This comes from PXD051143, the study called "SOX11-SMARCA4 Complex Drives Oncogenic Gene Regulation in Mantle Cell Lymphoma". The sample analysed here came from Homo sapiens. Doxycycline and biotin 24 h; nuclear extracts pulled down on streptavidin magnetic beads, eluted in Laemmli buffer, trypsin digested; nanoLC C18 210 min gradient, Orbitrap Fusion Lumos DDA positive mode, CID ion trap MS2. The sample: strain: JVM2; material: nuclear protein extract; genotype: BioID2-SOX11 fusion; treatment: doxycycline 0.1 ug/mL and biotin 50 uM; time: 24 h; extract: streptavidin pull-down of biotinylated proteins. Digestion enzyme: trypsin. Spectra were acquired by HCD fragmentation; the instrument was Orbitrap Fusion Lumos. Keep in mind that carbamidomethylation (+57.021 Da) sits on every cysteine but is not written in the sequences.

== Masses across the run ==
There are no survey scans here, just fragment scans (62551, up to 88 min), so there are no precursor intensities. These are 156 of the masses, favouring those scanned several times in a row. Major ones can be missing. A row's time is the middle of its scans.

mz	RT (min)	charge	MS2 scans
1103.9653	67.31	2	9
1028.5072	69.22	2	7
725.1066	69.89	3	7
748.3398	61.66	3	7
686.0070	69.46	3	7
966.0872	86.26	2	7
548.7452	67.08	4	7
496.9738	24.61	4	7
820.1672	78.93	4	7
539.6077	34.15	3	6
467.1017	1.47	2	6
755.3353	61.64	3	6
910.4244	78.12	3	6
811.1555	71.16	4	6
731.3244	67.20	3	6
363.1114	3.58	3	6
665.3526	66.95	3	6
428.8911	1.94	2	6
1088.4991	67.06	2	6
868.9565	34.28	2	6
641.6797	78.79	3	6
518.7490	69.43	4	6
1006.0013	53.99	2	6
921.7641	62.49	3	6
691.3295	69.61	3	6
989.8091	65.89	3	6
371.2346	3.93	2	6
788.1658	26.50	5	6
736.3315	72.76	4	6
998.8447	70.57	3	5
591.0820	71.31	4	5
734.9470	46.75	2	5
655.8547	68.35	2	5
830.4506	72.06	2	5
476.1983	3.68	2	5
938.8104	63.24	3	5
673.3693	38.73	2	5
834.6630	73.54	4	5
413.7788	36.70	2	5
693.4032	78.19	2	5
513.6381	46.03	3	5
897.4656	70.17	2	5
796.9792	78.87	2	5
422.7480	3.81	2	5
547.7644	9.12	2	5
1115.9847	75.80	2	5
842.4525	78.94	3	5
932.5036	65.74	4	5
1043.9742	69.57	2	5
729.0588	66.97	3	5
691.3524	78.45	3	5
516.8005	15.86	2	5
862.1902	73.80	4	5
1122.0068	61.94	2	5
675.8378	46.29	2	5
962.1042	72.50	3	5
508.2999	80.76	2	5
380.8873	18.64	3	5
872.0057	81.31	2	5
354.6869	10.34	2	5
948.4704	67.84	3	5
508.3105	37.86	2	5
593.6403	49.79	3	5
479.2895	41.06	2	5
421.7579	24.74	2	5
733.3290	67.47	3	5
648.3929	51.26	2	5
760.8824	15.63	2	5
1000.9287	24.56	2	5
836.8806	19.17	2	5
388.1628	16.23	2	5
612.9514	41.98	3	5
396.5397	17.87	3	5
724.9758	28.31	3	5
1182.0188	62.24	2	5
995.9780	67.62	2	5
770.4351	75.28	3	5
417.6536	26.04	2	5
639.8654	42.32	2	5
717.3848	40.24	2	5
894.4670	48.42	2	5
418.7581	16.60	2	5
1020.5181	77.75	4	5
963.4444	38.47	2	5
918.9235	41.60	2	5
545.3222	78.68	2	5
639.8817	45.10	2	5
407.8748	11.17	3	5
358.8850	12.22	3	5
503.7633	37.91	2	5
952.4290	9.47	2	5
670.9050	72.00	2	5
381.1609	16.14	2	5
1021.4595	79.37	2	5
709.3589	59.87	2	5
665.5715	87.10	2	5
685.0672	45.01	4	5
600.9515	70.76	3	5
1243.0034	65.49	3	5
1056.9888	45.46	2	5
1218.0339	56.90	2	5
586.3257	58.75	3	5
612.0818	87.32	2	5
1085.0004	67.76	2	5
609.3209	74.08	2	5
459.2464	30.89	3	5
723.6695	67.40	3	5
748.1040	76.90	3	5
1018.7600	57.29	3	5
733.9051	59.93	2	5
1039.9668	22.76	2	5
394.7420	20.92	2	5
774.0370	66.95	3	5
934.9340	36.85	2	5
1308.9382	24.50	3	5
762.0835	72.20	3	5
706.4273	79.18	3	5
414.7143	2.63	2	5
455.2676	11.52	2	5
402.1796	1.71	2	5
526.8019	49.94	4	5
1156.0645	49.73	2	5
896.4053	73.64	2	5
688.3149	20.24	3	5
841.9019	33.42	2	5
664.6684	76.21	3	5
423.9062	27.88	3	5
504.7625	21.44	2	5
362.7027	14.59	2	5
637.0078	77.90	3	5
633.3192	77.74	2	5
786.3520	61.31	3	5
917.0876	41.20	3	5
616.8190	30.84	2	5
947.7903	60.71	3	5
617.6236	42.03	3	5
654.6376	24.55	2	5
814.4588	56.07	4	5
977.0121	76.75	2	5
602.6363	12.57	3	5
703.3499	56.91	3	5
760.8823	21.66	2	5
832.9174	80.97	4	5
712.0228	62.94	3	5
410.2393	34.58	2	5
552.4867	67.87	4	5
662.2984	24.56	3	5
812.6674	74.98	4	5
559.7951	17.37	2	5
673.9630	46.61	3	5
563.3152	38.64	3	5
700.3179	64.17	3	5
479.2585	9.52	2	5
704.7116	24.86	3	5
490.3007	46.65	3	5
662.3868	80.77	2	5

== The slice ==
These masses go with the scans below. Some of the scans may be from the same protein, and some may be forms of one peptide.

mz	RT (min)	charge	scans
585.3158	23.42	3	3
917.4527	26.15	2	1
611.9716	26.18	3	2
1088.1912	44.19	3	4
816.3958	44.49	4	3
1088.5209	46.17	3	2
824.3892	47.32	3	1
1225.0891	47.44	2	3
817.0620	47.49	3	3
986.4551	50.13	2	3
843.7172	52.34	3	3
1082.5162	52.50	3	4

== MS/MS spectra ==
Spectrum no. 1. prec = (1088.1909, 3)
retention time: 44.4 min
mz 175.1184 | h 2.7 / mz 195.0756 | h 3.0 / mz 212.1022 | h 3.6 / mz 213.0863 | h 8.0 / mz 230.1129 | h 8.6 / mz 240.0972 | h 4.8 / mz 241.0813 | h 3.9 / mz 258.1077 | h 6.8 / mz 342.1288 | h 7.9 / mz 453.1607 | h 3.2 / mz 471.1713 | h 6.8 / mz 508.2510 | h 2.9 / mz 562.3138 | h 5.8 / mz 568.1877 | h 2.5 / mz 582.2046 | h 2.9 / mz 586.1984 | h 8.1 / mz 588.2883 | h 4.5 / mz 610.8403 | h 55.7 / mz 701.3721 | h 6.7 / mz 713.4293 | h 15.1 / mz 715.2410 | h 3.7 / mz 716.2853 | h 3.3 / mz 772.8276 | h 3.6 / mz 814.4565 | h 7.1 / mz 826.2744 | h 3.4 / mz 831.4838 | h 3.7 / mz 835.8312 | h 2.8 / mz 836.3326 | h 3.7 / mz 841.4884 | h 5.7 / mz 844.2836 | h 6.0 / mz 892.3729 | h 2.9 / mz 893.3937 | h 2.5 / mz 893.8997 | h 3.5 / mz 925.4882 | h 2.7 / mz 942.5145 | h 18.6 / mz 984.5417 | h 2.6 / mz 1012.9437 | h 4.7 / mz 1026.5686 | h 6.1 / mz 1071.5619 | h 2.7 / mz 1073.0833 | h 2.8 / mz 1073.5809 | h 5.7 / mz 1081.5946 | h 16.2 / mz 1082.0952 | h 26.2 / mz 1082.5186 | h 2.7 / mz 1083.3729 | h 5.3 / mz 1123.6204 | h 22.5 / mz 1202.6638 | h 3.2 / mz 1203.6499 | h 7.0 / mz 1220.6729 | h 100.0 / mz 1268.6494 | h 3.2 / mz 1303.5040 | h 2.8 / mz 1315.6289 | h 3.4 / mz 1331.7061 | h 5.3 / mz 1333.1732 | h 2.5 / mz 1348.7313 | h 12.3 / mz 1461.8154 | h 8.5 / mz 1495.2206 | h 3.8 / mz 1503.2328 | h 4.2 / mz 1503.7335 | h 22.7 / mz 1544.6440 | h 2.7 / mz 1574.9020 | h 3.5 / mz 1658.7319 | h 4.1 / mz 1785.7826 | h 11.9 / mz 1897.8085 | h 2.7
Best match: QEPDEEDEEPPHQQLLQPPGQQPSQLLR
Probability correct: 90%
Source protein: Transcription factor SOX-11 (SOX11, P35716)
Interpreted peaks: 1220.67 (y11), 610.84 (y11++), 1082.10 (y19++ M+1), 1123.62 (y10), 1081.59 (y19++), 713.43 (y6), 1348.73 (y12), 230.11 (a2), 1461.82 (y13), 586.20 (int PDEED), 213.09 (int PD), 342.13 (int EPD), 1203.65 (y11-NH3), 258.11 (b2), 471.17 (int EPDE), 701.37 (int PPHQQL), 1026.57 (y9), 562.31 (y10++), 1073.58 (y19-NH3++ M+1), 841.49 (y7), 1083.37 (b9-H2O), 1331.71 (y12-NH3), 240.10 (b2-H2O), 1012.94 (b17-H2O++), 588.29 (int PPHQQ), 1503.23 (y26++), 241.08 (b2-NH3), 715.24 (int PDEEDE), 836.33 (b14-H2O++ M+1), 1574.90 (y14), 826.27 (b7-NH3), 453.16 (b4-NH3), 1202.66 (y11-H2O), 892.37 (b15-H2O++), 508.25 (int PPGQQ), 582.20 (b5-NH3), 1073.08 (y19-NH3++), 835.83 (b14-H2O++), 1897.81 (b16-NH3), 1082.52 (precursor-NH3+++), 175.12 (y1), 984.54 (y17++)

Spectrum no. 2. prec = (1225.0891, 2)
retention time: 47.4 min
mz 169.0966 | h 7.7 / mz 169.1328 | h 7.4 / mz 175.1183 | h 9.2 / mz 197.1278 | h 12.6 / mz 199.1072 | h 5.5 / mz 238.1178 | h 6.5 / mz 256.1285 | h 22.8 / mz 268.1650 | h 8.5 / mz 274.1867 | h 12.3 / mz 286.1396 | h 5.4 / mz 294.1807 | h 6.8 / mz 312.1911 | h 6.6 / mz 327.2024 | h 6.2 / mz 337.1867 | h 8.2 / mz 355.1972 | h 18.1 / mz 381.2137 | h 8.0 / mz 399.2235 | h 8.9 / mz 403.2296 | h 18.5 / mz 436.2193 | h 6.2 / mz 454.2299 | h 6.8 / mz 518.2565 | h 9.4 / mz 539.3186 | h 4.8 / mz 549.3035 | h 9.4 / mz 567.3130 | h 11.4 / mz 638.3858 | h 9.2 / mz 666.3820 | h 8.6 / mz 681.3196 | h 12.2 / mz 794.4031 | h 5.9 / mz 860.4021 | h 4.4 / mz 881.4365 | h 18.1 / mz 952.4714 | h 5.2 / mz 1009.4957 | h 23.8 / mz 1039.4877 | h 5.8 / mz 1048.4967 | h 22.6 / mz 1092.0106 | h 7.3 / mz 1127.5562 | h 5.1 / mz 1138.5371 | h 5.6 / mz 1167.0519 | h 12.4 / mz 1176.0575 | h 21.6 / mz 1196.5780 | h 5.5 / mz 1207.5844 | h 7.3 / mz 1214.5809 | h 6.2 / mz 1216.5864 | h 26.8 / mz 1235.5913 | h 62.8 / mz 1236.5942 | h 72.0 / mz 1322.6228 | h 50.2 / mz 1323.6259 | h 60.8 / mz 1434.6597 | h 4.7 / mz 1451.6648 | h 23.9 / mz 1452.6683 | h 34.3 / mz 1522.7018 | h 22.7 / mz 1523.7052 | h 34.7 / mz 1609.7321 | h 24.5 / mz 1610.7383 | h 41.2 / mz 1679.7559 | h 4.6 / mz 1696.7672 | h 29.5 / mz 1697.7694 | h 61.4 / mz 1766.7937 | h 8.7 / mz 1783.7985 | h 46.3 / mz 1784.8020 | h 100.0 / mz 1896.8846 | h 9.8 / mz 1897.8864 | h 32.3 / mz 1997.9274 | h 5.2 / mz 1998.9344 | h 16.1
Best match: VPASPTLSSSAESPEGASLYDEVR
Probability correct: 99%
Source protein: Transcription factor SOX-11 (SOX11, P35716)
Interpreted peaks: 1236.59 (y11 M+1), 1235.59 (y11), 1323.63 (y12 M+1), 1322.62 (y12), 1783.80 (y17), 1610.74 (y15 M+1), 1523.71 (y14 M+1), 1452.67 (y13 M+1), 1696.77 (y16), 1216.59 (precursor-NH3++), 1609.73 (y15), 1451.66 (y13), 1009.50 (y9), 256.13 (int PAS), 1522.70 (y14), 403.23 (y3), 881.44 (y7), 355.20 (b4), 197.13 (b2), 1167.05 (y23-NH3++), 274.19 (y2), 681.32 (y5), 567.31 (int PASPTL), 1896.88 (y18), 518.26 (y4), 638.39 (a7), 175.12 (y1), 399.22 (int SPTL), 666.38 (b7), 268.17 (b3), 337.19 (b4-H2O), 169.10 (int PA), 169.13 (a2), 454.23 (int PASPT), 294.18 (int PTL-H2O), 312.19 (int PTL), 238.12 (int PAS-H2O), 1214.58 (b13), 327.20 (a4), 794.40 (y6), 1039.49 (y20-NH3++), 1138.54 (y10), 1196.58 (b13-H2O), 199.11 (int PT), 286.14 (int SPT), 952.47 (y8), 1997.93 (y19), 1127.56 (b12)

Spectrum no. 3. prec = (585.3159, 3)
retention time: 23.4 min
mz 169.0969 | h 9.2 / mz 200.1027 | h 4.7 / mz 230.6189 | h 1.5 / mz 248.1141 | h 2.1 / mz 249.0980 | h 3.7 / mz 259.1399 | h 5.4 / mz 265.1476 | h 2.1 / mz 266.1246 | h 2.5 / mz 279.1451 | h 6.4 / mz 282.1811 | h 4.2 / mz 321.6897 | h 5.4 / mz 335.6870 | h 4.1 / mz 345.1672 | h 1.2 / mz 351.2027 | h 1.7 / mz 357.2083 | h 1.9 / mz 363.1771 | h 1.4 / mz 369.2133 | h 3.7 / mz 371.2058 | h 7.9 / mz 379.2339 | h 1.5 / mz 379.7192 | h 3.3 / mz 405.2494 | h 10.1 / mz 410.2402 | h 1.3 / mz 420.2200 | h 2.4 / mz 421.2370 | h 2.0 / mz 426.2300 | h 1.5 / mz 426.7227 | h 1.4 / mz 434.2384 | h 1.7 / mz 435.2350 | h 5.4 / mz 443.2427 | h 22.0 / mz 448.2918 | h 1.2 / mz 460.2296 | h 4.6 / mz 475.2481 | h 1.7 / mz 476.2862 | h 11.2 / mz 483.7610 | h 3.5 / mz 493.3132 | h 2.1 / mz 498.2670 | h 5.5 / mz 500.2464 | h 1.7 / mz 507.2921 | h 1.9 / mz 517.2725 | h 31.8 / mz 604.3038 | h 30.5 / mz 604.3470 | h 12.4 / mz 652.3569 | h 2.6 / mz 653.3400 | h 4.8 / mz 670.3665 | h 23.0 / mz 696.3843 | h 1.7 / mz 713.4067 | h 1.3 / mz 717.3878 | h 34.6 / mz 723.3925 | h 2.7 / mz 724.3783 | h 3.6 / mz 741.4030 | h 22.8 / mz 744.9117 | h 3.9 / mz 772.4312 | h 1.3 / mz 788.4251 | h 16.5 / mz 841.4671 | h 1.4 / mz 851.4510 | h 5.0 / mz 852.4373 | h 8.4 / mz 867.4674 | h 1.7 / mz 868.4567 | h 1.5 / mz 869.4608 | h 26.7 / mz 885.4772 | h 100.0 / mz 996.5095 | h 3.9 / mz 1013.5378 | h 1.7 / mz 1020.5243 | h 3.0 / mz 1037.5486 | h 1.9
Best match: QHPPPLAQPALSPASSR
Probability correct: 99%
Source protein: Transcription factor SOX-11 (SOX11, P35716)
Interpreted peaks: 885.48 (y9), 717.39 (y7), 517.27 (y5), 604.30 (y6), 869.46 (b8), 670.37 (b6), 741.40 (b7), 443.24 (y9++), 788.43 (y8), 604.35 (int PPPLAQ), 476.29 (int PPPLA), 405.25 (int PPPL), 169.10 (int PA), 852.44 (b8-NH3), 371.21 (b7++), 279.15 (b5++), 498.27 (y10-H2O++), 435.24 (b8++), 259.14 (y5++), 851.45 (b8-H2O), 653.34 (b6-NH3), 200.10 (int AQ), 460.23 (b4), 282.18 (int PLA), 335.69 (b6++), 996.51 (y10-NH3), 744.91 (y15++), 369.21 (int PALS), 249.10 (b2-NH3), 724.38 (b7-NH3), 483.76 (b9++), 1020.52 (b10-NH3), 723.39 (b7-H2O), 652.36 (b6-H2O), 266.12 (b2), 420.22 (y4), 248.11 (b2-H2O), 507.29 (int PPLAQ), 1037.55 (b10), 867.47 (y9-H2O), 475.25 (b9-NH3++), 500.25 (y5-NH3), 1013.54 (y10), 434.24 (y9-H2O++), 696.38 (y14++), 379.23 (int PPLA), 868.46 (y9-NH3), 426.23 (b8-H2O++), 230.62 (b4++), 426.72 (b8-NH3++), 841.47 (a8), 363.18 (b3), 713.41 (a7), 410.24 (int PLAQ), 345.17 (b3-H2O)

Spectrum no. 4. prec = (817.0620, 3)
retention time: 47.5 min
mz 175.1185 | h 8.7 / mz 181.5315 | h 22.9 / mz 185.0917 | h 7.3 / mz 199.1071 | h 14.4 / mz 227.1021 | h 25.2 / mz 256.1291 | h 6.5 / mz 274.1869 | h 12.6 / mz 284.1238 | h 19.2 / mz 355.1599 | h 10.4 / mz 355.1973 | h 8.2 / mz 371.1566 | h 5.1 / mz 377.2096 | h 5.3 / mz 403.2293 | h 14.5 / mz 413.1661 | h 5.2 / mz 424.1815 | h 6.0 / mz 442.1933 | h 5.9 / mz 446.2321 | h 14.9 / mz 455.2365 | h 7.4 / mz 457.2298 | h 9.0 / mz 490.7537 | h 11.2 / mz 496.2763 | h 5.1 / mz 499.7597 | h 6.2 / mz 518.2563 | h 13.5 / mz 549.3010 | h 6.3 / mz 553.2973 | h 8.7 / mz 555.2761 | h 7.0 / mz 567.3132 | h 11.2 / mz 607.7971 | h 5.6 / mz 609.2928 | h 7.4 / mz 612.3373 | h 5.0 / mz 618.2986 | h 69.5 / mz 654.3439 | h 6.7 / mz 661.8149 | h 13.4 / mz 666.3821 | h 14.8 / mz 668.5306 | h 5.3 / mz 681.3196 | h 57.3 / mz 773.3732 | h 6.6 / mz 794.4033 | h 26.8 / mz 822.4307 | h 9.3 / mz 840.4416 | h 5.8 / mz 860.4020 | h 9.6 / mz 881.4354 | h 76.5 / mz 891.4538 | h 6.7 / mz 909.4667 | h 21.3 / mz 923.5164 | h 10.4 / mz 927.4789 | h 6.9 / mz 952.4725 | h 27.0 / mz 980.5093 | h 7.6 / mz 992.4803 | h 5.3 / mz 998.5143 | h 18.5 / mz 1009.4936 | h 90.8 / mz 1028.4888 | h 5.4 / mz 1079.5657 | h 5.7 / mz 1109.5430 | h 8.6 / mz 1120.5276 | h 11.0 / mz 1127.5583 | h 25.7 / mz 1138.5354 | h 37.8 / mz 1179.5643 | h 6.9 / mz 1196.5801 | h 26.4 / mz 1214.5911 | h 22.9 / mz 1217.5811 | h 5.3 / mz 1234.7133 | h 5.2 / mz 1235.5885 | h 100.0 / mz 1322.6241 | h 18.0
The same neutral mass as scan 2, at another charge and at about the same time. Recurring here: scan 2's y5, y6, y7, y8, y9, y10, y11 and y12.
Best match: VPASPTLSSSAESPEGASLYDEVR
Probability correct: 95%
Source protein: Transcription factor SOX-11 (SOX11, P35716)
Interpreted peaks: 1235.59 (y11), 1009.49 (y9), 881.44 (y7), 618.30 (y11++), 681.32 (y5), 1138.54 (y10), 952.47 (y8), 794.40 (y6), 1196.58 (b13-H2O), 1127.56 (b12), 227.10 (int PE), 1214.59 (b13), 909.47 (b10-H2O), 284.12 (int PEG), 998.51 (b11), 1322.62 (y12), 666.38 (b7), 403.23 (y3), 199.11 (int PT), 518.26 (y4), 661.81 (y12++), 274.19 (y2), 567.31 (int PASPTL), 1120.53 (y10-H2O), 355.16 (int PEGA), 822.43 (b9-H2O), 553.30 (b6), 175.12 (y1), 1109.54 (b12-H2O), 355.20 (b4), 980.51 (b11-H2O), 609.29 (y11-H2O++), 185.09 (int SP), 555.28 (int PEGASL), 927.48 (b10), 256.13 (int PAS), 442.19 (int PEGAS), 840.44 (b9), 1217.58 (y11-H2O), 371.16 (int SPEG)

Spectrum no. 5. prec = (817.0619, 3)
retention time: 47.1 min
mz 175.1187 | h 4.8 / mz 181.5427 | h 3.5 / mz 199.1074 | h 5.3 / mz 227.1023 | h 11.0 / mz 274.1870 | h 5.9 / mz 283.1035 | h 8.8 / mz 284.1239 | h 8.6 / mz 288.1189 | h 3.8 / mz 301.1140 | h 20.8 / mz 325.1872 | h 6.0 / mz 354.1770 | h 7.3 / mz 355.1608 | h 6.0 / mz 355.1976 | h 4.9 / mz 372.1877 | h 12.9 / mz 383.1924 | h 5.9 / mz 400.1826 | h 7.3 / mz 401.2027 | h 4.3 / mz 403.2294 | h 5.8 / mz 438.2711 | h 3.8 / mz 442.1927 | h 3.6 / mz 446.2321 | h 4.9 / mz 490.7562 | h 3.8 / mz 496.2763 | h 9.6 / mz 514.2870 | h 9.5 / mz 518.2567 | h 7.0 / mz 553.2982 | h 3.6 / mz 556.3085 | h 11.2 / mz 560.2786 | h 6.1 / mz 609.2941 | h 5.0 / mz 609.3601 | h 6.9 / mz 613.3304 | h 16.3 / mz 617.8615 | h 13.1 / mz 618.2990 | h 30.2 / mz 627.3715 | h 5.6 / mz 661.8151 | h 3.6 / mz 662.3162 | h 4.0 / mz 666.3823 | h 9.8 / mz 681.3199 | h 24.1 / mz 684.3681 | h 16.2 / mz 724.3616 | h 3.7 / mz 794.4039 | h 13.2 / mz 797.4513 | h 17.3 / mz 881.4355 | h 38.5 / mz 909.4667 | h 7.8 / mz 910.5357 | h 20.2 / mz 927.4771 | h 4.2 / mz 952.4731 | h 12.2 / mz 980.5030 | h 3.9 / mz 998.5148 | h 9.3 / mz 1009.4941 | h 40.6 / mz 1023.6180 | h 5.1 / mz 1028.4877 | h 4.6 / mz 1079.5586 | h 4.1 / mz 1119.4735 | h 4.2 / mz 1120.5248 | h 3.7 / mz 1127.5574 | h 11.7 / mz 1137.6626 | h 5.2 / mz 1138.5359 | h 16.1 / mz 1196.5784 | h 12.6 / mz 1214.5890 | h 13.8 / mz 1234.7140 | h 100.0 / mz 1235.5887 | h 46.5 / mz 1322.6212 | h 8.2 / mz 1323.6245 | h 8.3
The same neutral mass as scan 2, at another charge and at about the same time. Recurring here: scan 2's y5, y6, y7, y8, y9, y10, y11 and y12.
Best match: VPASPTLSSSAESPEGASLYDEVR
Probability correct: 99%
Source protein: Transcription factor SOX-11 (SOX11, P35716)
Interpreted peaks: 1235.59 (y11), 1009.49 (y9), 881.44 (y7), 618.30 (y11++), 681.32 (y5), 1138.54 (y10), 1214.59 (b13), 794.40 (y6), 1196.58 (b13-H2O), 952.47 (y8), 1127.56 (b12), 227.10 (int PE), 666.38 (b7), 998.51 (b11), 284.12 (int PEG), 1323.62 (y12 M+1), 1322.62 (y12), 909.47 (b10-H2O), 518.26 (y4), 355.16 (int PEGA), 274.19 (y2), 403.23 (y3), 199.11 (int PT), 609.29 (y11-H2O++), 355.20 (b4), 175.12 (y1), 927.48 (b10), 662.32 (y12++ M+1), 980.50 (b11-H2O), 288.12 (int SAE), 1120.52 (y10-H2O), 661.82 (y12++), 442.19 (int PEGAS), 553.30 (b6)
Apparently also in the isolation window: EGNVPNIIIAGPPGTGK (2+, m/z 817.45): 301.11 (b3), 400.18 (b4), 556.31 (y6), 613.33 (y7), 684.37 (y8), 724.36 (b7), 797.45 (y9), 910.54 (y10), 1023.62 (y11), 1137.66 (y12), 1234.71 (y13)

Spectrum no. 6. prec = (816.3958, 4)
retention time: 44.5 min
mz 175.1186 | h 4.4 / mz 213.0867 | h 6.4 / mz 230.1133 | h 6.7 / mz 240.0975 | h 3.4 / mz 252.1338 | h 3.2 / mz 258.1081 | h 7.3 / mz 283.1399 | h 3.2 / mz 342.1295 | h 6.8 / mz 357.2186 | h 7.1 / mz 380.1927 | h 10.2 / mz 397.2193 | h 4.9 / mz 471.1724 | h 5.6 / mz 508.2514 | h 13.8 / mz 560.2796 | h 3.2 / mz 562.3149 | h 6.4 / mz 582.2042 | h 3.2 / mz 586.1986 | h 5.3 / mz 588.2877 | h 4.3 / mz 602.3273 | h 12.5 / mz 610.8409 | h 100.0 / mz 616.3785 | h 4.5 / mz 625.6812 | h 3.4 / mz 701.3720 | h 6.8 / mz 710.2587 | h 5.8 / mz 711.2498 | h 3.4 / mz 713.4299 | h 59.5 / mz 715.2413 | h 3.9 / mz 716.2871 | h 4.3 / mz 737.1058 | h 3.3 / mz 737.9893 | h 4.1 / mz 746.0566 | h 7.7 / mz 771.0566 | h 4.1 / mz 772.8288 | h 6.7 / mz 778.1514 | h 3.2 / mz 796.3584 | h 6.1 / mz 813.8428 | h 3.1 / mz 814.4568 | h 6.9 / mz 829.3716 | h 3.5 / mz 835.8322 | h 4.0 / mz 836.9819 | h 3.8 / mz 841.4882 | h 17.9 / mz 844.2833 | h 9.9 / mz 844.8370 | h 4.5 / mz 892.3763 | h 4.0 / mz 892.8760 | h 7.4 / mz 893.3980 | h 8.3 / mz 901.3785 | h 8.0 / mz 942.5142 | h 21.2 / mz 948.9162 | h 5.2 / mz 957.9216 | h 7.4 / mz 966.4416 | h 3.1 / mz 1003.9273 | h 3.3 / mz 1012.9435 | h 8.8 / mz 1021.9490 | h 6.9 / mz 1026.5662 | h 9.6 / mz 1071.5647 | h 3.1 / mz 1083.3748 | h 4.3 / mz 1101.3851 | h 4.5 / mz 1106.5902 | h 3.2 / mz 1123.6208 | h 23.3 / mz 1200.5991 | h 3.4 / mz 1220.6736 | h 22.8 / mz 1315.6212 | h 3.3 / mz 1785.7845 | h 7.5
Same neutral mass as scan 1, at another charge and at about the same time. The peaks in common include scan 1's y1, y6, y7, y9, y10, y10++, y11 and y11++.
Best match: QEPDEEDEEPPHQQLLQPPGQQPSQLLR
Probability correct: 90%
Source protein: Transcription factor SOX-11 (SOX11, P35716)
Interpreted peaks: 610.84 (y11++), 713.43 (y6), 1123.62 (y10), 1220.67 (y11), 841.49 (y7), 508.25 (int PPGQQ), 602.33 (y11-NH3++), 380.19 (int QPPG), 1026.57 (y9), 1012.94 (b17-H2O++), 901.38 (b15++), 957.92 (b16++), 892.88 (b15-H2O++ M+1), 258.11 (b2), 357.22 (y6++), 1021.95 (b17++), 342.13 (int EPD), 701.37 (int PPHQQL), 230.11 (a2), 562.31 (y10++), 213.09 (int PD), 710.26 (b6-H2O), 471.17 (int EPDE), 586.20 (int PDEED), 948.92 (b16-H2O++), 616.38 (y5), 844.84 (b14++), 1101.39 (b9), 175.12 (y1), 588.29 (int PPHQQ), 1083.37 (b9-H2O), 835.83 (b14-H2O++), 892.38 (b15-H2O++), 715.24 (int PDEEDE), 240.10 (b2-H2O), 711.25 (b6-NH3), 582.20 (b5-NH3), 283.14 (int PGQ), 252.13 (int PPG), 1106.59 (y10-NH3)

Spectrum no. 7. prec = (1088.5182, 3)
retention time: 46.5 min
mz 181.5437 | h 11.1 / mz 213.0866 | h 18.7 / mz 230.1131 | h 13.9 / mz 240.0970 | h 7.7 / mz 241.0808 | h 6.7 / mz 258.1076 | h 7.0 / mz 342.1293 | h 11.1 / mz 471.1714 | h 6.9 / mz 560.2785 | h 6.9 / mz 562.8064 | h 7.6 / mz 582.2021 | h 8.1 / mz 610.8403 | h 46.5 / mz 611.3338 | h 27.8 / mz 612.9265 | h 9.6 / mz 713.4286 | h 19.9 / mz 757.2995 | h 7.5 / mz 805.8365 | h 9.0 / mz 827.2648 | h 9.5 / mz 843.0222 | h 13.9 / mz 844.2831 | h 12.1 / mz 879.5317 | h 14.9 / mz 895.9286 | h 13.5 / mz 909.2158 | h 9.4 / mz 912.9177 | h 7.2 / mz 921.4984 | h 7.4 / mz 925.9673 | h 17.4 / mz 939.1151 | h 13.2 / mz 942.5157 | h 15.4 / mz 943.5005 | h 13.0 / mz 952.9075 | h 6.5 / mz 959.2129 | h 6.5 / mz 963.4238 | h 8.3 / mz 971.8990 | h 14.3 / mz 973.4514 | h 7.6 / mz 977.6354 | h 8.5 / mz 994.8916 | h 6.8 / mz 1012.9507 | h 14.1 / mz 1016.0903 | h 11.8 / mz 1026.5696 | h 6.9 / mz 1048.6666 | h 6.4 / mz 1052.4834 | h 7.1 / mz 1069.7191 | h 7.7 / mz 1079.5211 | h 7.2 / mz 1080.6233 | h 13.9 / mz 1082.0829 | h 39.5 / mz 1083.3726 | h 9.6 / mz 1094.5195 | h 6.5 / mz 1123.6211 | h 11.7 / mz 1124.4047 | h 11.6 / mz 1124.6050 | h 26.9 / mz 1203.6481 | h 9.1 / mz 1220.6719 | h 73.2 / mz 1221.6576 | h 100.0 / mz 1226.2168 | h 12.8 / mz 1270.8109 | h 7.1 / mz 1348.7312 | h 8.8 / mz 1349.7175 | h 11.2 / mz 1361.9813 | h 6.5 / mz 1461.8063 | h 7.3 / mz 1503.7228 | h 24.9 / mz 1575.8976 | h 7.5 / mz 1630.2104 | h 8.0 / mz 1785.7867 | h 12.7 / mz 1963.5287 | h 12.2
Best match: QEPDEEDEEPPHQQ(deam)LLQPPGQQPSQLLR
Probability correct: 30%
Could also be: QEPDEEDEEPPHQ(deam)QLLQPPGQQPSQLLR 30%; QEPDEEDEEPPHQQLLQ(deam)PPGQQPSQLLR 15%
The peaks do not settle the modification site.
Source protein: Transcription factor SOX-11 (SOX11, P35716), if the peptide is right
Interpreted peaks for the first candidate: 1220.67 (y11), 610.84 (y11++), 1082.08 (y19++), 1503.72 (y26++), 713.43 (y6), 230.11 (a2), 1123.62 (y10), 342.13 (int EPD), 1083.37 (b9-H2O), 1203.65 (y11-NH3), 1348.73 (y12), 582.20 (b5-NH3), 240.10 (b2-H2O), 1461.81 (y13), 258.11 (b2), 471.17 (int EPDE), 1026.57 (y9), 241.08 (b2-NH3)

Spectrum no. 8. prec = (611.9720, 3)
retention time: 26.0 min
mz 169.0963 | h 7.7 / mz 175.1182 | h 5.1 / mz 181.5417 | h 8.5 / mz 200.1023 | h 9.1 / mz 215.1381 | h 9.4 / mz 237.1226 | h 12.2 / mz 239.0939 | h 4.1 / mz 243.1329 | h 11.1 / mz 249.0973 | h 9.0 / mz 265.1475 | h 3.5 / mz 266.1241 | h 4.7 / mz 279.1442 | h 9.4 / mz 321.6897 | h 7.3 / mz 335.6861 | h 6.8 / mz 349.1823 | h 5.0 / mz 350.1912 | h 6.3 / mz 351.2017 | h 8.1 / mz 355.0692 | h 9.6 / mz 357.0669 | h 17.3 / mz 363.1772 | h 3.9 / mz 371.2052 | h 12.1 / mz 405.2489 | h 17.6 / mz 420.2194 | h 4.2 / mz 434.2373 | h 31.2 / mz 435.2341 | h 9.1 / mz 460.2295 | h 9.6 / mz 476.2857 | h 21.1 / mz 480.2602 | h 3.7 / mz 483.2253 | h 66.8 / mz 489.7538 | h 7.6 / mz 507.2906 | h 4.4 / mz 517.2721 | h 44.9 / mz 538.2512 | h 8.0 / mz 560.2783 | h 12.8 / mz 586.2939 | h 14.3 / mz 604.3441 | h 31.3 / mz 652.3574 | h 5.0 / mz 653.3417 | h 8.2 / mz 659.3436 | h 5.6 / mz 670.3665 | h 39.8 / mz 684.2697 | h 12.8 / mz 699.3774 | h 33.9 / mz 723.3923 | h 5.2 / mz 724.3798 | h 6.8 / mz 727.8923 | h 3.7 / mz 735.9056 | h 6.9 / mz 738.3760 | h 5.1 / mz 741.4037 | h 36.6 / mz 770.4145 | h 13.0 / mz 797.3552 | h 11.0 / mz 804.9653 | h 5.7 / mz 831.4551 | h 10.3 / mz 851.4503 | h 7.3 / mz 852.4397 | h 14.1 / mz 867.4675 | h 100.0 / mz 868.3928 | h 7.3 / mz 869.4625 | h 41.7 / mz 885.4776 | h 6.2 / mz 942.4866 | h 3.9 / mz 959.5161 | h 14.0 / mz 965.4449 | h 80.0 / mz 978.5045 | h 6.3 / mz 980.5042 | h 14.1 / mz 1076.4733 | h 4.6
Relative to scan 3, the neutral mass is about 79.97 Da heavier. The peaks in common include that scan's b6, b6++, b7, b7++, b8, b8++, y4 and y5. Moved by the same mass, divided by the ion's charge: scan 3's y6 to 684.27, y7 to 797.36, y8 to 868.39, y9 to 965.44, y9++ to 483.23.
Best match: QHPPPLAQPALS(ph)PASSR
Probability correct: 99%
Source protein: Transcription factor SOX-11 (SOX11, P35716)
Interpreted peaks: 867.47 (y9-H3PO4), 965.44 (y9), 483.23 (y9++), 517.27 (y5), 869.46 (b8), 670.37 (b6), 741.40 (b7), 699.38 (y7-H3PO4), 604.34 (int PPPLAQ), 434.24 (y9-H3PO4++), 476.29 (int PPPLA), 405.25 (int PPPL), 586.29 (y6-H3PO4), 852.44 (b8-NH3), 770.41 (y8-H3PO4), 684.27 (y6), 371.21 (b7++), 797.36 (y7), 460.23 (b4), 279.14 (b5++), 435.23 (b8++), 200.10 (int AQ), 249.10 (b2-NH3), 653.34 (b6-NH3), 538.25 (y10-H2O++), 169.10 (int PA), 851.45 (b8-H2O), 868.39 (y8), 735.91 (y15-H3PO4++), 335.69 (b6++), 724.38 (b7-NH3), 350.19 (y7-H3PO4++), 723.39 (b7-H2O), 175.12 (y1), 652.36 (b6-H2O), 349.18 (y3), 266.12 (b2), 1076.47 (y10-NH3), 507.29 (int PPLAQ), 420.22 (y4), 363.18 (b3)

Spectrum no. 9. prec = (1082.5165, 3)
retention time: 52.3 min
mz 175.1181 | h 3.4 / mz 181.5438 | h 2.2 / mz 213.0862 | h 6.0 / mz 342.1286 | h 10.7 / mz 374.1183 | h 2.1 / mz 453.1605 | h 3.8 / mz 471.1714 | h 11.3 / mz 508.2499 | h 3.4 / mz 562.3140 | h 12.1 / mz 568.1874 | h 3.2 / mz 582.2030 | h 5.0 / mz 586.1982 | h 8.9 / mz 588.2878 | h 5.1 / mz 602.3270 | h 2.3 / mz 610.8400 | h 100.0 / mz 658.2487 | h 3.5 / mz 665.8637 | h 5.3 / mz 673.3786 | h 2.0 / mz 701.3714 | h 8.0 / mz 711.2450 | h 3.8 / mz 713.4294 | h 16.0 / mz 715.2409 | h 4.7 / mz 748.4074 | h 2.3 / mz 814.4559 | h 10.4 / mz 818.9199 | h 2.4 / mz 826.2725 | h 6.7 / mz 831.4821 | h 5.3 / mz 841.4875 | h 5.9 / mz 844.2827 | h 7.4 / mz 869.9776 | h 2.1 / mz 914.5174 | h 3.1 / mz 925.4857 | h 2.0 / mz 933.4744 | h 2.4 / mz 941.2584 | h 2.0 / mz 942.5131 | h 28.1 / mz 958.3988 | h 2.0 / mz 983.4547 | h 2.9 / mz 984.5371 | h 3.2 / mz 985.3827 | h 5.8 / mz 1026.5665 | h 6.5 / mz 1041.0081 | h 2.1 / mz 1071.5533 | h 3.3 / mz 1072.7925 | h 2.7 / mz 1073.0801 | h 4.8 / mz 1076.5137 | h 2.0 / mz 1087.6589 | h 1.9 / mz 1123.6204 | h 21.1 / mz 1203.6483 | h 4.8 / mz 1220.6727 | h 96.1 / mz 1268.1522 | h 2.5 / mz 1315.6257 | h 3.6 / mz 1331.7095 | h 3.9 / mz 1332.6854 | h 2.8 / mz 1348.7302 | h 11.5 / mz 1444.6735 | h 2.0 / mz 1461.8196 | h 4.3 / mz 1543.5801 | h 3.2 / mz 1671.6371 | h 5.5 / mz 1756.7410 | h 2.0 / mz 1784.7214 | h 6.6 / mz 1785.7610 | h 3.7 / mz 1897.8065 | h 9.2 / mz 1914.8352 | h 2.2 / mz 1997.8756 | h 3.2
Compared with scan 1, this peptide measures about 17.02 Da lighter. The peaks in common include scan 1's y9, y10, y10++, y11, y11++, y12, y13 and y17++.
Best match: (pyro)-QEPDEEDEEPPHQQLLQPPGQQPSQLLR
Probability correct: 99%
Source protein: Transcription factor SOX-11 (SOX11, P35716)
Interpreted peaks: 610.84 (y11++), 1220.67 (y11), 1123.62 (y10), 713.43 (y6), 562.31 (y10++), 1348.73 (y12), 471.17 (int EPDE), 342.13 (int EPD), 1897.81 (b16), 586.20 (int PDEED), 701.37 (int PPHQQL), 826.27 (b7), 1784.72 (b15), 1026.57 (y9), 213.09 (a2), 841.49 (y7), 1671.64 (b14), 665.86 (y12-H2O++), 588.29 (int PPHQQ), 582.20 (b5), 1203.65 (y11-NH3), 1073.08 (y19-NH3++), 715.24 (int PDEEDE), 1461.82 (y13), 1331.71 (y12-NH3), 711.25 (b6), 453.16 (b4), 175.12 (y1), 508.25 (int PPGQQ), 984.54 (y17++), 1543.58 (b13), 1268.15 (y22++), 602.33 (y11-NH3++), 374.12 (int DEE), 1076.51 (precursor-H2O+++)

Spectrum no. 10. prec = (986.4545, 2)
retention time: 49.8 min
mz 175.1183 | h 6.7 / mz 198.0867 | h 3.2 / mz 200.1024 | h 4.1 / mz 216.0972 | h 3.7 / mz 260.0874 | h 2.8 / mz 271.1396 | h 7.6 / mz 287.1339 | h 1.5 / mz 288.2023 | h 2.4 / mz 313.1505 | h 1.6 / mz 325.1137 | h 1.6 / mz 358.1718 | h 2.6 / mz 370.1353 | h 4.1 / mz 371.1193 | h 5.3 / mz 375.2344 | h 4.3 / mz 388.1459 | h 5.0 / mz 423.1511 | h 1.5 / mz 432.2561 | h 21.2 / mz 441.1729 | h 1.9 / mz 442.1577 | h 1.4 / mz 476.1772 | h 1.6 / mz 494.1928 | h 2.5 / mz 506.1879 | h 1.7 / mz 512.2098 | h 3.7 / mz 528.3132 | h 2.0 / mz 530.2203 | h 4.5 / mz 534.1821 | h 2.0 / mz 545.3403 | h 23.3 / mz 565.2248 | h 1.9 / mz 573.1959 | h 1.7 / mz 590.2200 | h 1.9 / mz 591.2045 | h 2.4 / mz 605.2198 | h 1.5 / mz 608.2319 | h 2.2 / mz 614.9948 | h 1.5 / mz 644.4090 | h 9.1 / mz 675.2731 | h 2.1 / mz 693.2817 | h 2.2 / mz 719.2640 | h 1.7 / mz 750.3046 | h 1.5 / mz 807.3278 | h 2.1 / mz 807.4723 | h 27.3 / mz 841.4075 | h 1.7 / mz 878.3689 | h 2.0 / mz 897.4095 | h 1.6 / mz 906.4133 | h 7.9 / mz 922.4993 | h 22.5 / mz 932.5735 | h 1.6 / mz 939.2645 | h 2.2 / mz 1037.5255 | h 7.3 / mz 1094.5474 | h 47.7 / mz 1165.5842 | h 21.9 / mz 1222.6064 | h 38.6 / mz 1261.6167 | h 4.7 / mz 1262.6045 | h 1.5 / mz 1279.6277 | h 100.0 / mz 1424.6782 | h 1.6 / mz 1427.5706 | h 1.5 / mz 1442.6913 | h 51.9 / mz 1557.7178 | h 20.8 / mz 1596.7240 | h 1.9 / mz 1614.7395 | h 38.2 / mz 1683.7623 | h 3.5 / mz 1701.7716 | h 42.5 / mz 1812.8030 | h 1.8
Best match: AAQSGDYGGAGDDYVLGSLR
Probability correct: 99%
Source protein: Transcription factor SOX-11 (SOX11, P35716)
Interpreted peaks: 1279.63 (y13), 1442.69 (y14), 1094.55 (y10), 1701.77 (y17), 1222.61 (y12), 1614.74 (y16), 807.47 (y7), 545.34 (y5), 922.50 (y8), 1165.58 (y11), 432.26 (y4), 1557.72 (y15), 644.41 (y6), 906.41 (y18-H2O++), 271.14 (b3), 1037.53 (y9), 175.12 (y1), 388.15 (int QSGD), 1261.62 (y13-H2O), 530.22 (b6), 375.23 (y3), 200.10 (int AQ), 512.21 (b6-H2O), 216.10 (int QS), 1683.76 (y17-H2O), 198.09 (int QS-H2O), 260.09 (int SGD), 358.17 (b4), 288.20 (y2), 693.28 (b7), 675.27 (b7-H2O), 807.33 (b9), 878.37 (b10), 528.31 (y5-NH3), 1596.72 (y16-H2O), 1812.80 (y18-NH3), 1424.68 (y14-H2O), 750.30 (b8), 1262.60 (y13-NH3), 287.13 (int AQS), 423.15 (int SGDY), 1427.57 (b15)

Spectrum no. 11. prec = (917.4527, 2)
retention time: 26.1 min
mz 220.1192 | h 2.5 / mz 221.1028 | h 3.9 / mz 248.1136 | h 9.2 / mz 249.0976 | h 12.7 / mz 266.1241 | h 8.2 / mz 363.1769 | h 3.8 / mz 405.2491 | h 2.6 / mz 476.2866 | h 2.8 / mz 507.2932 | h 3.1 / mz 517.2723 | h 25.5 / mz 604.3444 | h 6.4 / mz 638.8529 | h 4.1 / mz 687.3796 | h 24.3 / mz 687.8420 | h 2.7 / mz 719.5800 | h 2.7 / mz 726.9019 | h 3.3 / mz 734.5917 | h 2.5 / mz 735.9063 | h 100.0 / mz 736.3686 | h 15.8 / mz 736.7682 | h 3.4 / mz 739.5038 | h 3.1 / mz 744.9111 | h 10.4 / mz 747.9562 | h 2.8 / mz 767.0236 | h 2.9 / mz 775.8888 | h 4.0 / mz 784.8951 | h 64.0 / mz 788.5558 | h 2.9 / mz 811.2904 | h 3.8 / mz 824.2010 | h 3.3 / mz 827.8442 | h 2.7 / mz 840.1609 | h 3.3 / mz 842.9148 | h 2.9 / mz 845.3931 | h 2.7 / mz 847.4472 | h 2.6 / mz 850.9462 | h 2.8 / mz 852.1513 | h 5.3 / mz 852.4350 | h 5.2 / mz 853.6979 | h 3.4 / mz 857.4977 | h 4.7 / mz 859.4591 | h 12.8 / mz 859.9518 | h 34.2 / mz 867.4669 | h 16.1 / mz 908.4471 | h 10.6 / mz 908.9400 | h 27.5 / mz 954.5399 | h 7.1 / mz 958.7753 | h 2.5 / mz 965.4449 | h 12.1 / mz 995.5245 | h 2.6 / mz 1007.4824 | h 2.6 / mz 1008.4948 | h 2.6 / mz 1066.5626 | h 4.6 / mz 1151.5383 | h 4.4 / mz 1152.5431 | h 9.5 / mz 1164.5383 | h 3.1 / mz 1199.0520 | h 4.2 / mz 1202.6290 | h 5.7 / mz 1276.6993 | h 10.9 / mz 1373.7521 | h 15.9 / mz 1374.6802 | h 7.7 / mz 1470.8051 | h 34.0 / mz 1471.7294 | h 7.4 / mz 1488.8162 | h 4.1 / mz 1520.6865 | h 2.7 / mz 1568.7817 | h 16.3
Same neutral mass as scan 8, in a different charge state and at about the same time. The peaks in common include scan 8's b2, b3, y5 and y9.
Best match: QHPPPLAQPALS(ph)PASSR
Probability correct: 85%
Source protein: Transcription factor SOX-11 (SOX11, P35716)
Interpreted peaks: 735.91 (y15-H3PO4++), 784.90 (y15++), 1470.81 (y15-H3PO4), 908.94 (precursor-NH3++), 517.27 (y5), 687.38 (y14-H3PO4++), 1568.78 (y15), 867.47 (y9-H3PO4), 1373.75 (y14-H3PO4), 736.37 (y14++), 249.10 (b2-NH3), 965.44 (y9), 1276.70 (y13-H3PO4), 908.45 (precursor-H2O++), 248.11 (b2-H2O), 266.12 (b2), 1374.68 (y13), 1471.73 (y14), 604.34 (int PPPLAQ), 852.44 (b8-NH3), 1066.56 (y11-H3PO4), 638.85 (y13-H3PO4++), 775.89 (y15-H2O++), 363.18 (b3), 1164.54 (y11), 507.29 (int PPLAQ), 476.29 (int PPPLA), 687.84 (y13++), 405.25 (int PPPL), 995.52 (y10-H3PO4)

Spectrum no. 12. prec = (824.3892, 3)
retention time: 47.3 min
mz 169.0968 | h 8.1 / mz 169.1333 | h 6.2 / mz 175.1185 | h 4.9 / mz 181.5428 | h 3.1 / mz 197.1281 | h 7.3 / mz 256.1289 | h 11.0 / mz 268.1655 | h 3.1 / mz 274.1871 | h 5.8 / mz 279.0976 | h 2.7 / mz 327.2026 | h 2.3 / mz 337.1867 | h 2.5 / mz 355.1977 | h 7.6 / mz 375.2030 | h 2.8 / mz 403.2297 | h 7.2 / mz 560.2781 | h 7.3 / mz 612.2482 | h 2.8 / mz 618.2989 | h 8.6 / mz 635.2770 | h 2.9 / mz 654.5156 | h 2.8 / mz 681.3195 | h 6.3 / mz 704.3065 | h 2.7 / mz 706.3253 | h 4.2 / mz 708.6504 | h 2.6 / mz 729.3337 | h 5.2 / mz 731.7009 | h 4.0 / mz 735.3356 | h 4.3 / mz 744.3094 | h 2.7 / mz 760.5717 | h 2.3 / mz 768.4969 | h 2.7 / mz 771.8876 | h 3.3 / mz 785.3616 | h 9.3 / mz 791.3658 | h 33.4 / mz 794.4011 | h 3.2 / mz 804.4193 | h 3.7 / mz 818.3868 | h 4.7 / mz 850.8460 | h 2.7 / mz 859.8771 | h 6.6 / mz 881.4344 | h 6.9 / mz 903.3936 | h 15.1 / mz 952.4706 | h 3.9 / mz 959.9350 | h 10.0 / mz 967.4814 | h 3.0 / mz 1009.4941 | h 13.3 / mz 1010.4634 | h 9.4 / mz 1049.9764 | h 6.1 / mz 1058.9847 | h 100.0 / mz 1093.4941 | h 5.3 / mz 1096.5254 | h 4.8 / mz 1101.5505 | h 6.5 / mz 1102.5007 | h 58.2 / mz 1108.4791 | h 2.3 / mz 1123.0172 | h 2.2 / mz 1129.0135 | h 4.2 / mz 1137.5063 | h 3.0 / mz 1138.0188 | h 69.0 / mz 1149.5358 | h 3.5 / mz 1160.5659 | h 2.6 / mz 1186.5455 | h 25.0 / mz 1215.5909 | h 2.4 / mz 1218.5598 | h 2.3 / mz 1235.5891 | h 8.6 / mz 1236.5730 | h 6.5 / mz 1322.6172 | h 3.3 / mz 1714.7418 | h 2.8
Against scan 4, the neutral mass is about 21.98 Da heavier. Shared peaks include scan 4's y5, y6, y7, y8, y9, y11, y11++ and y12. Moved by the same mass: scan 4's b12 to 1149.54, b13 to 1236.57.
Best match: VPASPTLSSSAESPEGASLYDEVR plus a sodium ion in place of a proton (+21.982 Da), site not determined
Probability correct: 90%
Source protein: Transcription factor SOX-11 (SOX11, P35716)
Interpreted peaks: 1058.98 (y20++), 1138.02 (y22++), 1102.50 (y21++), 791.37 (y23+++), 1186.55 (y23++), 903.39 (y17++), 1009.49 (y9), 256.13 (int PAS), 959.94 (y18++), 1010.46 (y19++), 618.30 (y11++), 1235.59 (y11), 169.10 (int PA), 355.20 (b4), 197.13 (b2), 403.23 (y3), 881.43 (y7), 859.88 (y16++), 1236.57 (b13), 681.32 (y5), 169.13 (a2), 1049.98 (y20-H2O++), 274.19 (y2), 1093.49 (y21-H2O++), 175.12 (y1), 818.39 (precursor-H2O+++), 735.34 (y21+++), 1129.01 (y22-H2O++), 952.47 (y8), 1149.54 (b12), 1322.62 (y12), 794.40 (y6), 268.17 (b3), 279.10 (int YD), 337.19 (b4-H2O), 327.20 (a4), 1218.56 (b13-H2O)

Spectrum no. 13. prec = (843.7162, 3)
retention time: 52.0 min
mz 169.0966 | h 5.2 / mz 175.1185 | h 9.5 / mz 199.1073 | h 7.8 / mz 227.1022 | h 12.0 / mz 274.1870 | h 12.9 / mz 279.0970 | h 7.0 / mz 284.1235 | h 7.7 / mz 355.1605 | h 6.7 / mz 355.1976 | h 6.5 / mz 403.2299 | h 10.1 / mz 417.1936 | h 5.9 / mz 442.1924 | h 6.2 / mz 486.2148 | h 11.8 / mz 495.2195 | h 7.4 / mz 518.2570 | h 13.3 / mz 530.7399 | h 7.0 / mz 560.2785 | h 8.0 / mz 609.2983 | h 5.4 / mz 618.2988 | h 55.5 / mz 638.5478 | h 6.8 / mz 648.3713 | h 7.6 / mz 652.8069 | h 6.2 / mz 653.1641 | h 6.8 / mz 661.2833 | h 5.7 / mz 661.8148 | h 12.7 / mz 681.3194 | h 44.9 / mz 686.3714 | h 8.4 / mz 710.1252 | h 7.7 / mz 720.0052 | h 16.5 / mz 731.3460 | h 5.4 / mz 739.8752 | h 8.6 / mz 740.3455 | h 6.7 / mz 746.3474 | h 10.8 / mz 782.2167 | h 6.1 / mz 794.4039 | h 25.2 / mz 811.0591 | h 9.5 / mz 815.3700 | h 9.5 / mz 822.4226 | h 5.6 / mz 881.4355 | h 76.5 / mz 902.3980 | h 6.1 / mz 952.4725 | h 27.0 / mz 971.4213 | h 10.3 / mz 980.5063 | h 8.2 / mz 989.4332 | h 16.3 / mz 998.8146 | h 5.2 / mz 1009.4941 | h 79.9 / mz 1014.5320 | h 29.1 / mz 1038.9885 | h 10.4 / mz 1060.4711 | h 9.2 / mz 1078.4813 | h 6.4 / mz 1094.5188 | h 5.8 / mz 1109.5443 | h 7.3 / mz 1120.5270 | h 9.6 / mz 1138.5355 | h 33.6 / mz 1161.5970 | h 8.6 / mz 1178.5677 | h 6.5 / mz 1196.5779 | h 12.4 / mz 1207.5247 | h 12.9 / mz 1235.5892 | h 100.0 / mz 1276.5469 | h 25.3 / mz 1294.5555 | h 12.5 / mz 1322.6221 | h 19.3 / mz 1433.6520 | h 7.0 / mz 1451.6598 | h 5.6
Compared with scan 4, this peptide measures about 79.96 Da heavier. Shared peaks include scan 4's y7, y8, y9, y10, y11, y11++, y12 and y12++. Moved by the same mass: scan 4's b7 to 746.35, b11 to 1078.48, b12 to 1207.52, b13 to 1294.56.
Best match: VPASPT(ph)LSSSAESPEGASLYDEVR
Probability correct: 60%
Could also be: VPAS(ph)PTLSSSAESPEGASLYDEVR 25%; VPASPTLS(ph)SSAESPEGASLYDEVR 10%
The peaks do not settle the modification site.
Source protein: Transcription factor SOX-11 (SOX11, P35716)
Interpreted peaks for the first candidate: 1235.59 (y11), 1009.49 (y9), 881.44 (y7), 618.30 (y11++), 681.32 (y5), 1138.54 (y10), 952.47 (y8), 1276.55 (b13-H2O), 794.40 (y6), 1322.62 (y12), 989.43 (b10-H2O), 518.26 (y4), 1207.52 (b12), 274.19 (y2), 661.81 (y12++), 1294.56 (b13), 1196.58 (b13-H3PO4), 227.10 (int PE), 746.35 (b7), 1038.99 (y20-H3PO4++), 403.23 (y3), 1120.53 (y10-H2O), 811.06 (precursor-H3PO4+++), 815.37 (b8-H2O), 175.12 (y1), 1060.47 (b11-H2O), 980.51 (b11-H3PO4), 199.11 (int PE-CO), 284.12 (int PEG), 648.37 (b7-H3PO4), 1109.54 (b12-H3PO4), 1433.65 (y13-H2O), 279.10 (int YD), 355.16 (int PEGA), 355.20 (b4), 1078.48 (b11), 652.81 (y12-H2O++), 442.19 (int PEGAS), 902.40 (b9-H2O), 1451.66 (y13), 609.30 (y11-H2O++), 169.10 (int PA)

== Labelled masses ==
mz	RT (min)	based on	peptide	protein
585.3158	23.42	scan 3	QHPPPLAQPALSPASSR	SOX11
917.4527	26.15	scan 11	QHPPPLAQPALS(ph)PASSR	SOX11
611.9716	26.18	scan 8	QHPPPLAQPALS(ph)PASSR	SOX11
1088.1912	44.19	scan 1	QEPDEEDEEPPHQQLLQPPGQQPSQLLR	SOX11
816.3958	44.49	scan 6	QEPDEEDEEPPHQQLLQPPGQQPSQLLR	SOX11
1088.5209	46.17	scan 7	QEPDEEDEEPPHQQ(deam)LLQPPGQQPSQLLR (only a guess)	SOX11, if the peptide is right
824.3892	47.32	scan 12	VPASPTLSSSAESPEGASLYDEVR, carrying a sodium ion in place of a proton (+21.982 Da) at an undetermined site	SOX11
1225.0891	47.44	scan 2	VPASPTLSSSAESPEGASLYDEVR	SOX11
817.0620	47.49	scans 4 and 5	VPASPTLSSSAESPEGASLYDEVR	SOX11
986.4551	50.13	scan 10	AAQSGDYGGAGDDYVLGSLR	SOX11
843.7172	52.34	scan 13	VPASPT(ph)LSSSAESPEGASLYDEVR (site uncertain)	SOX11
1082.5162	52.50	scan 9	(pyro)-QEPDEEDEEPPHQQLLQPPGQQPSQLLR	SOX11

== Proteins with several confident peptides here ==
- Scans 1, 2, 3, 4, 5, 6, 8, 9, 10, 11, 12 and 13: 4 peptides of Transcription factor SOX-11 (SOX11, P35716). These scans cover residues 185-204, 241-268, 275-298 and 321-337 of its 441 residues. Scan 7 may belong here too.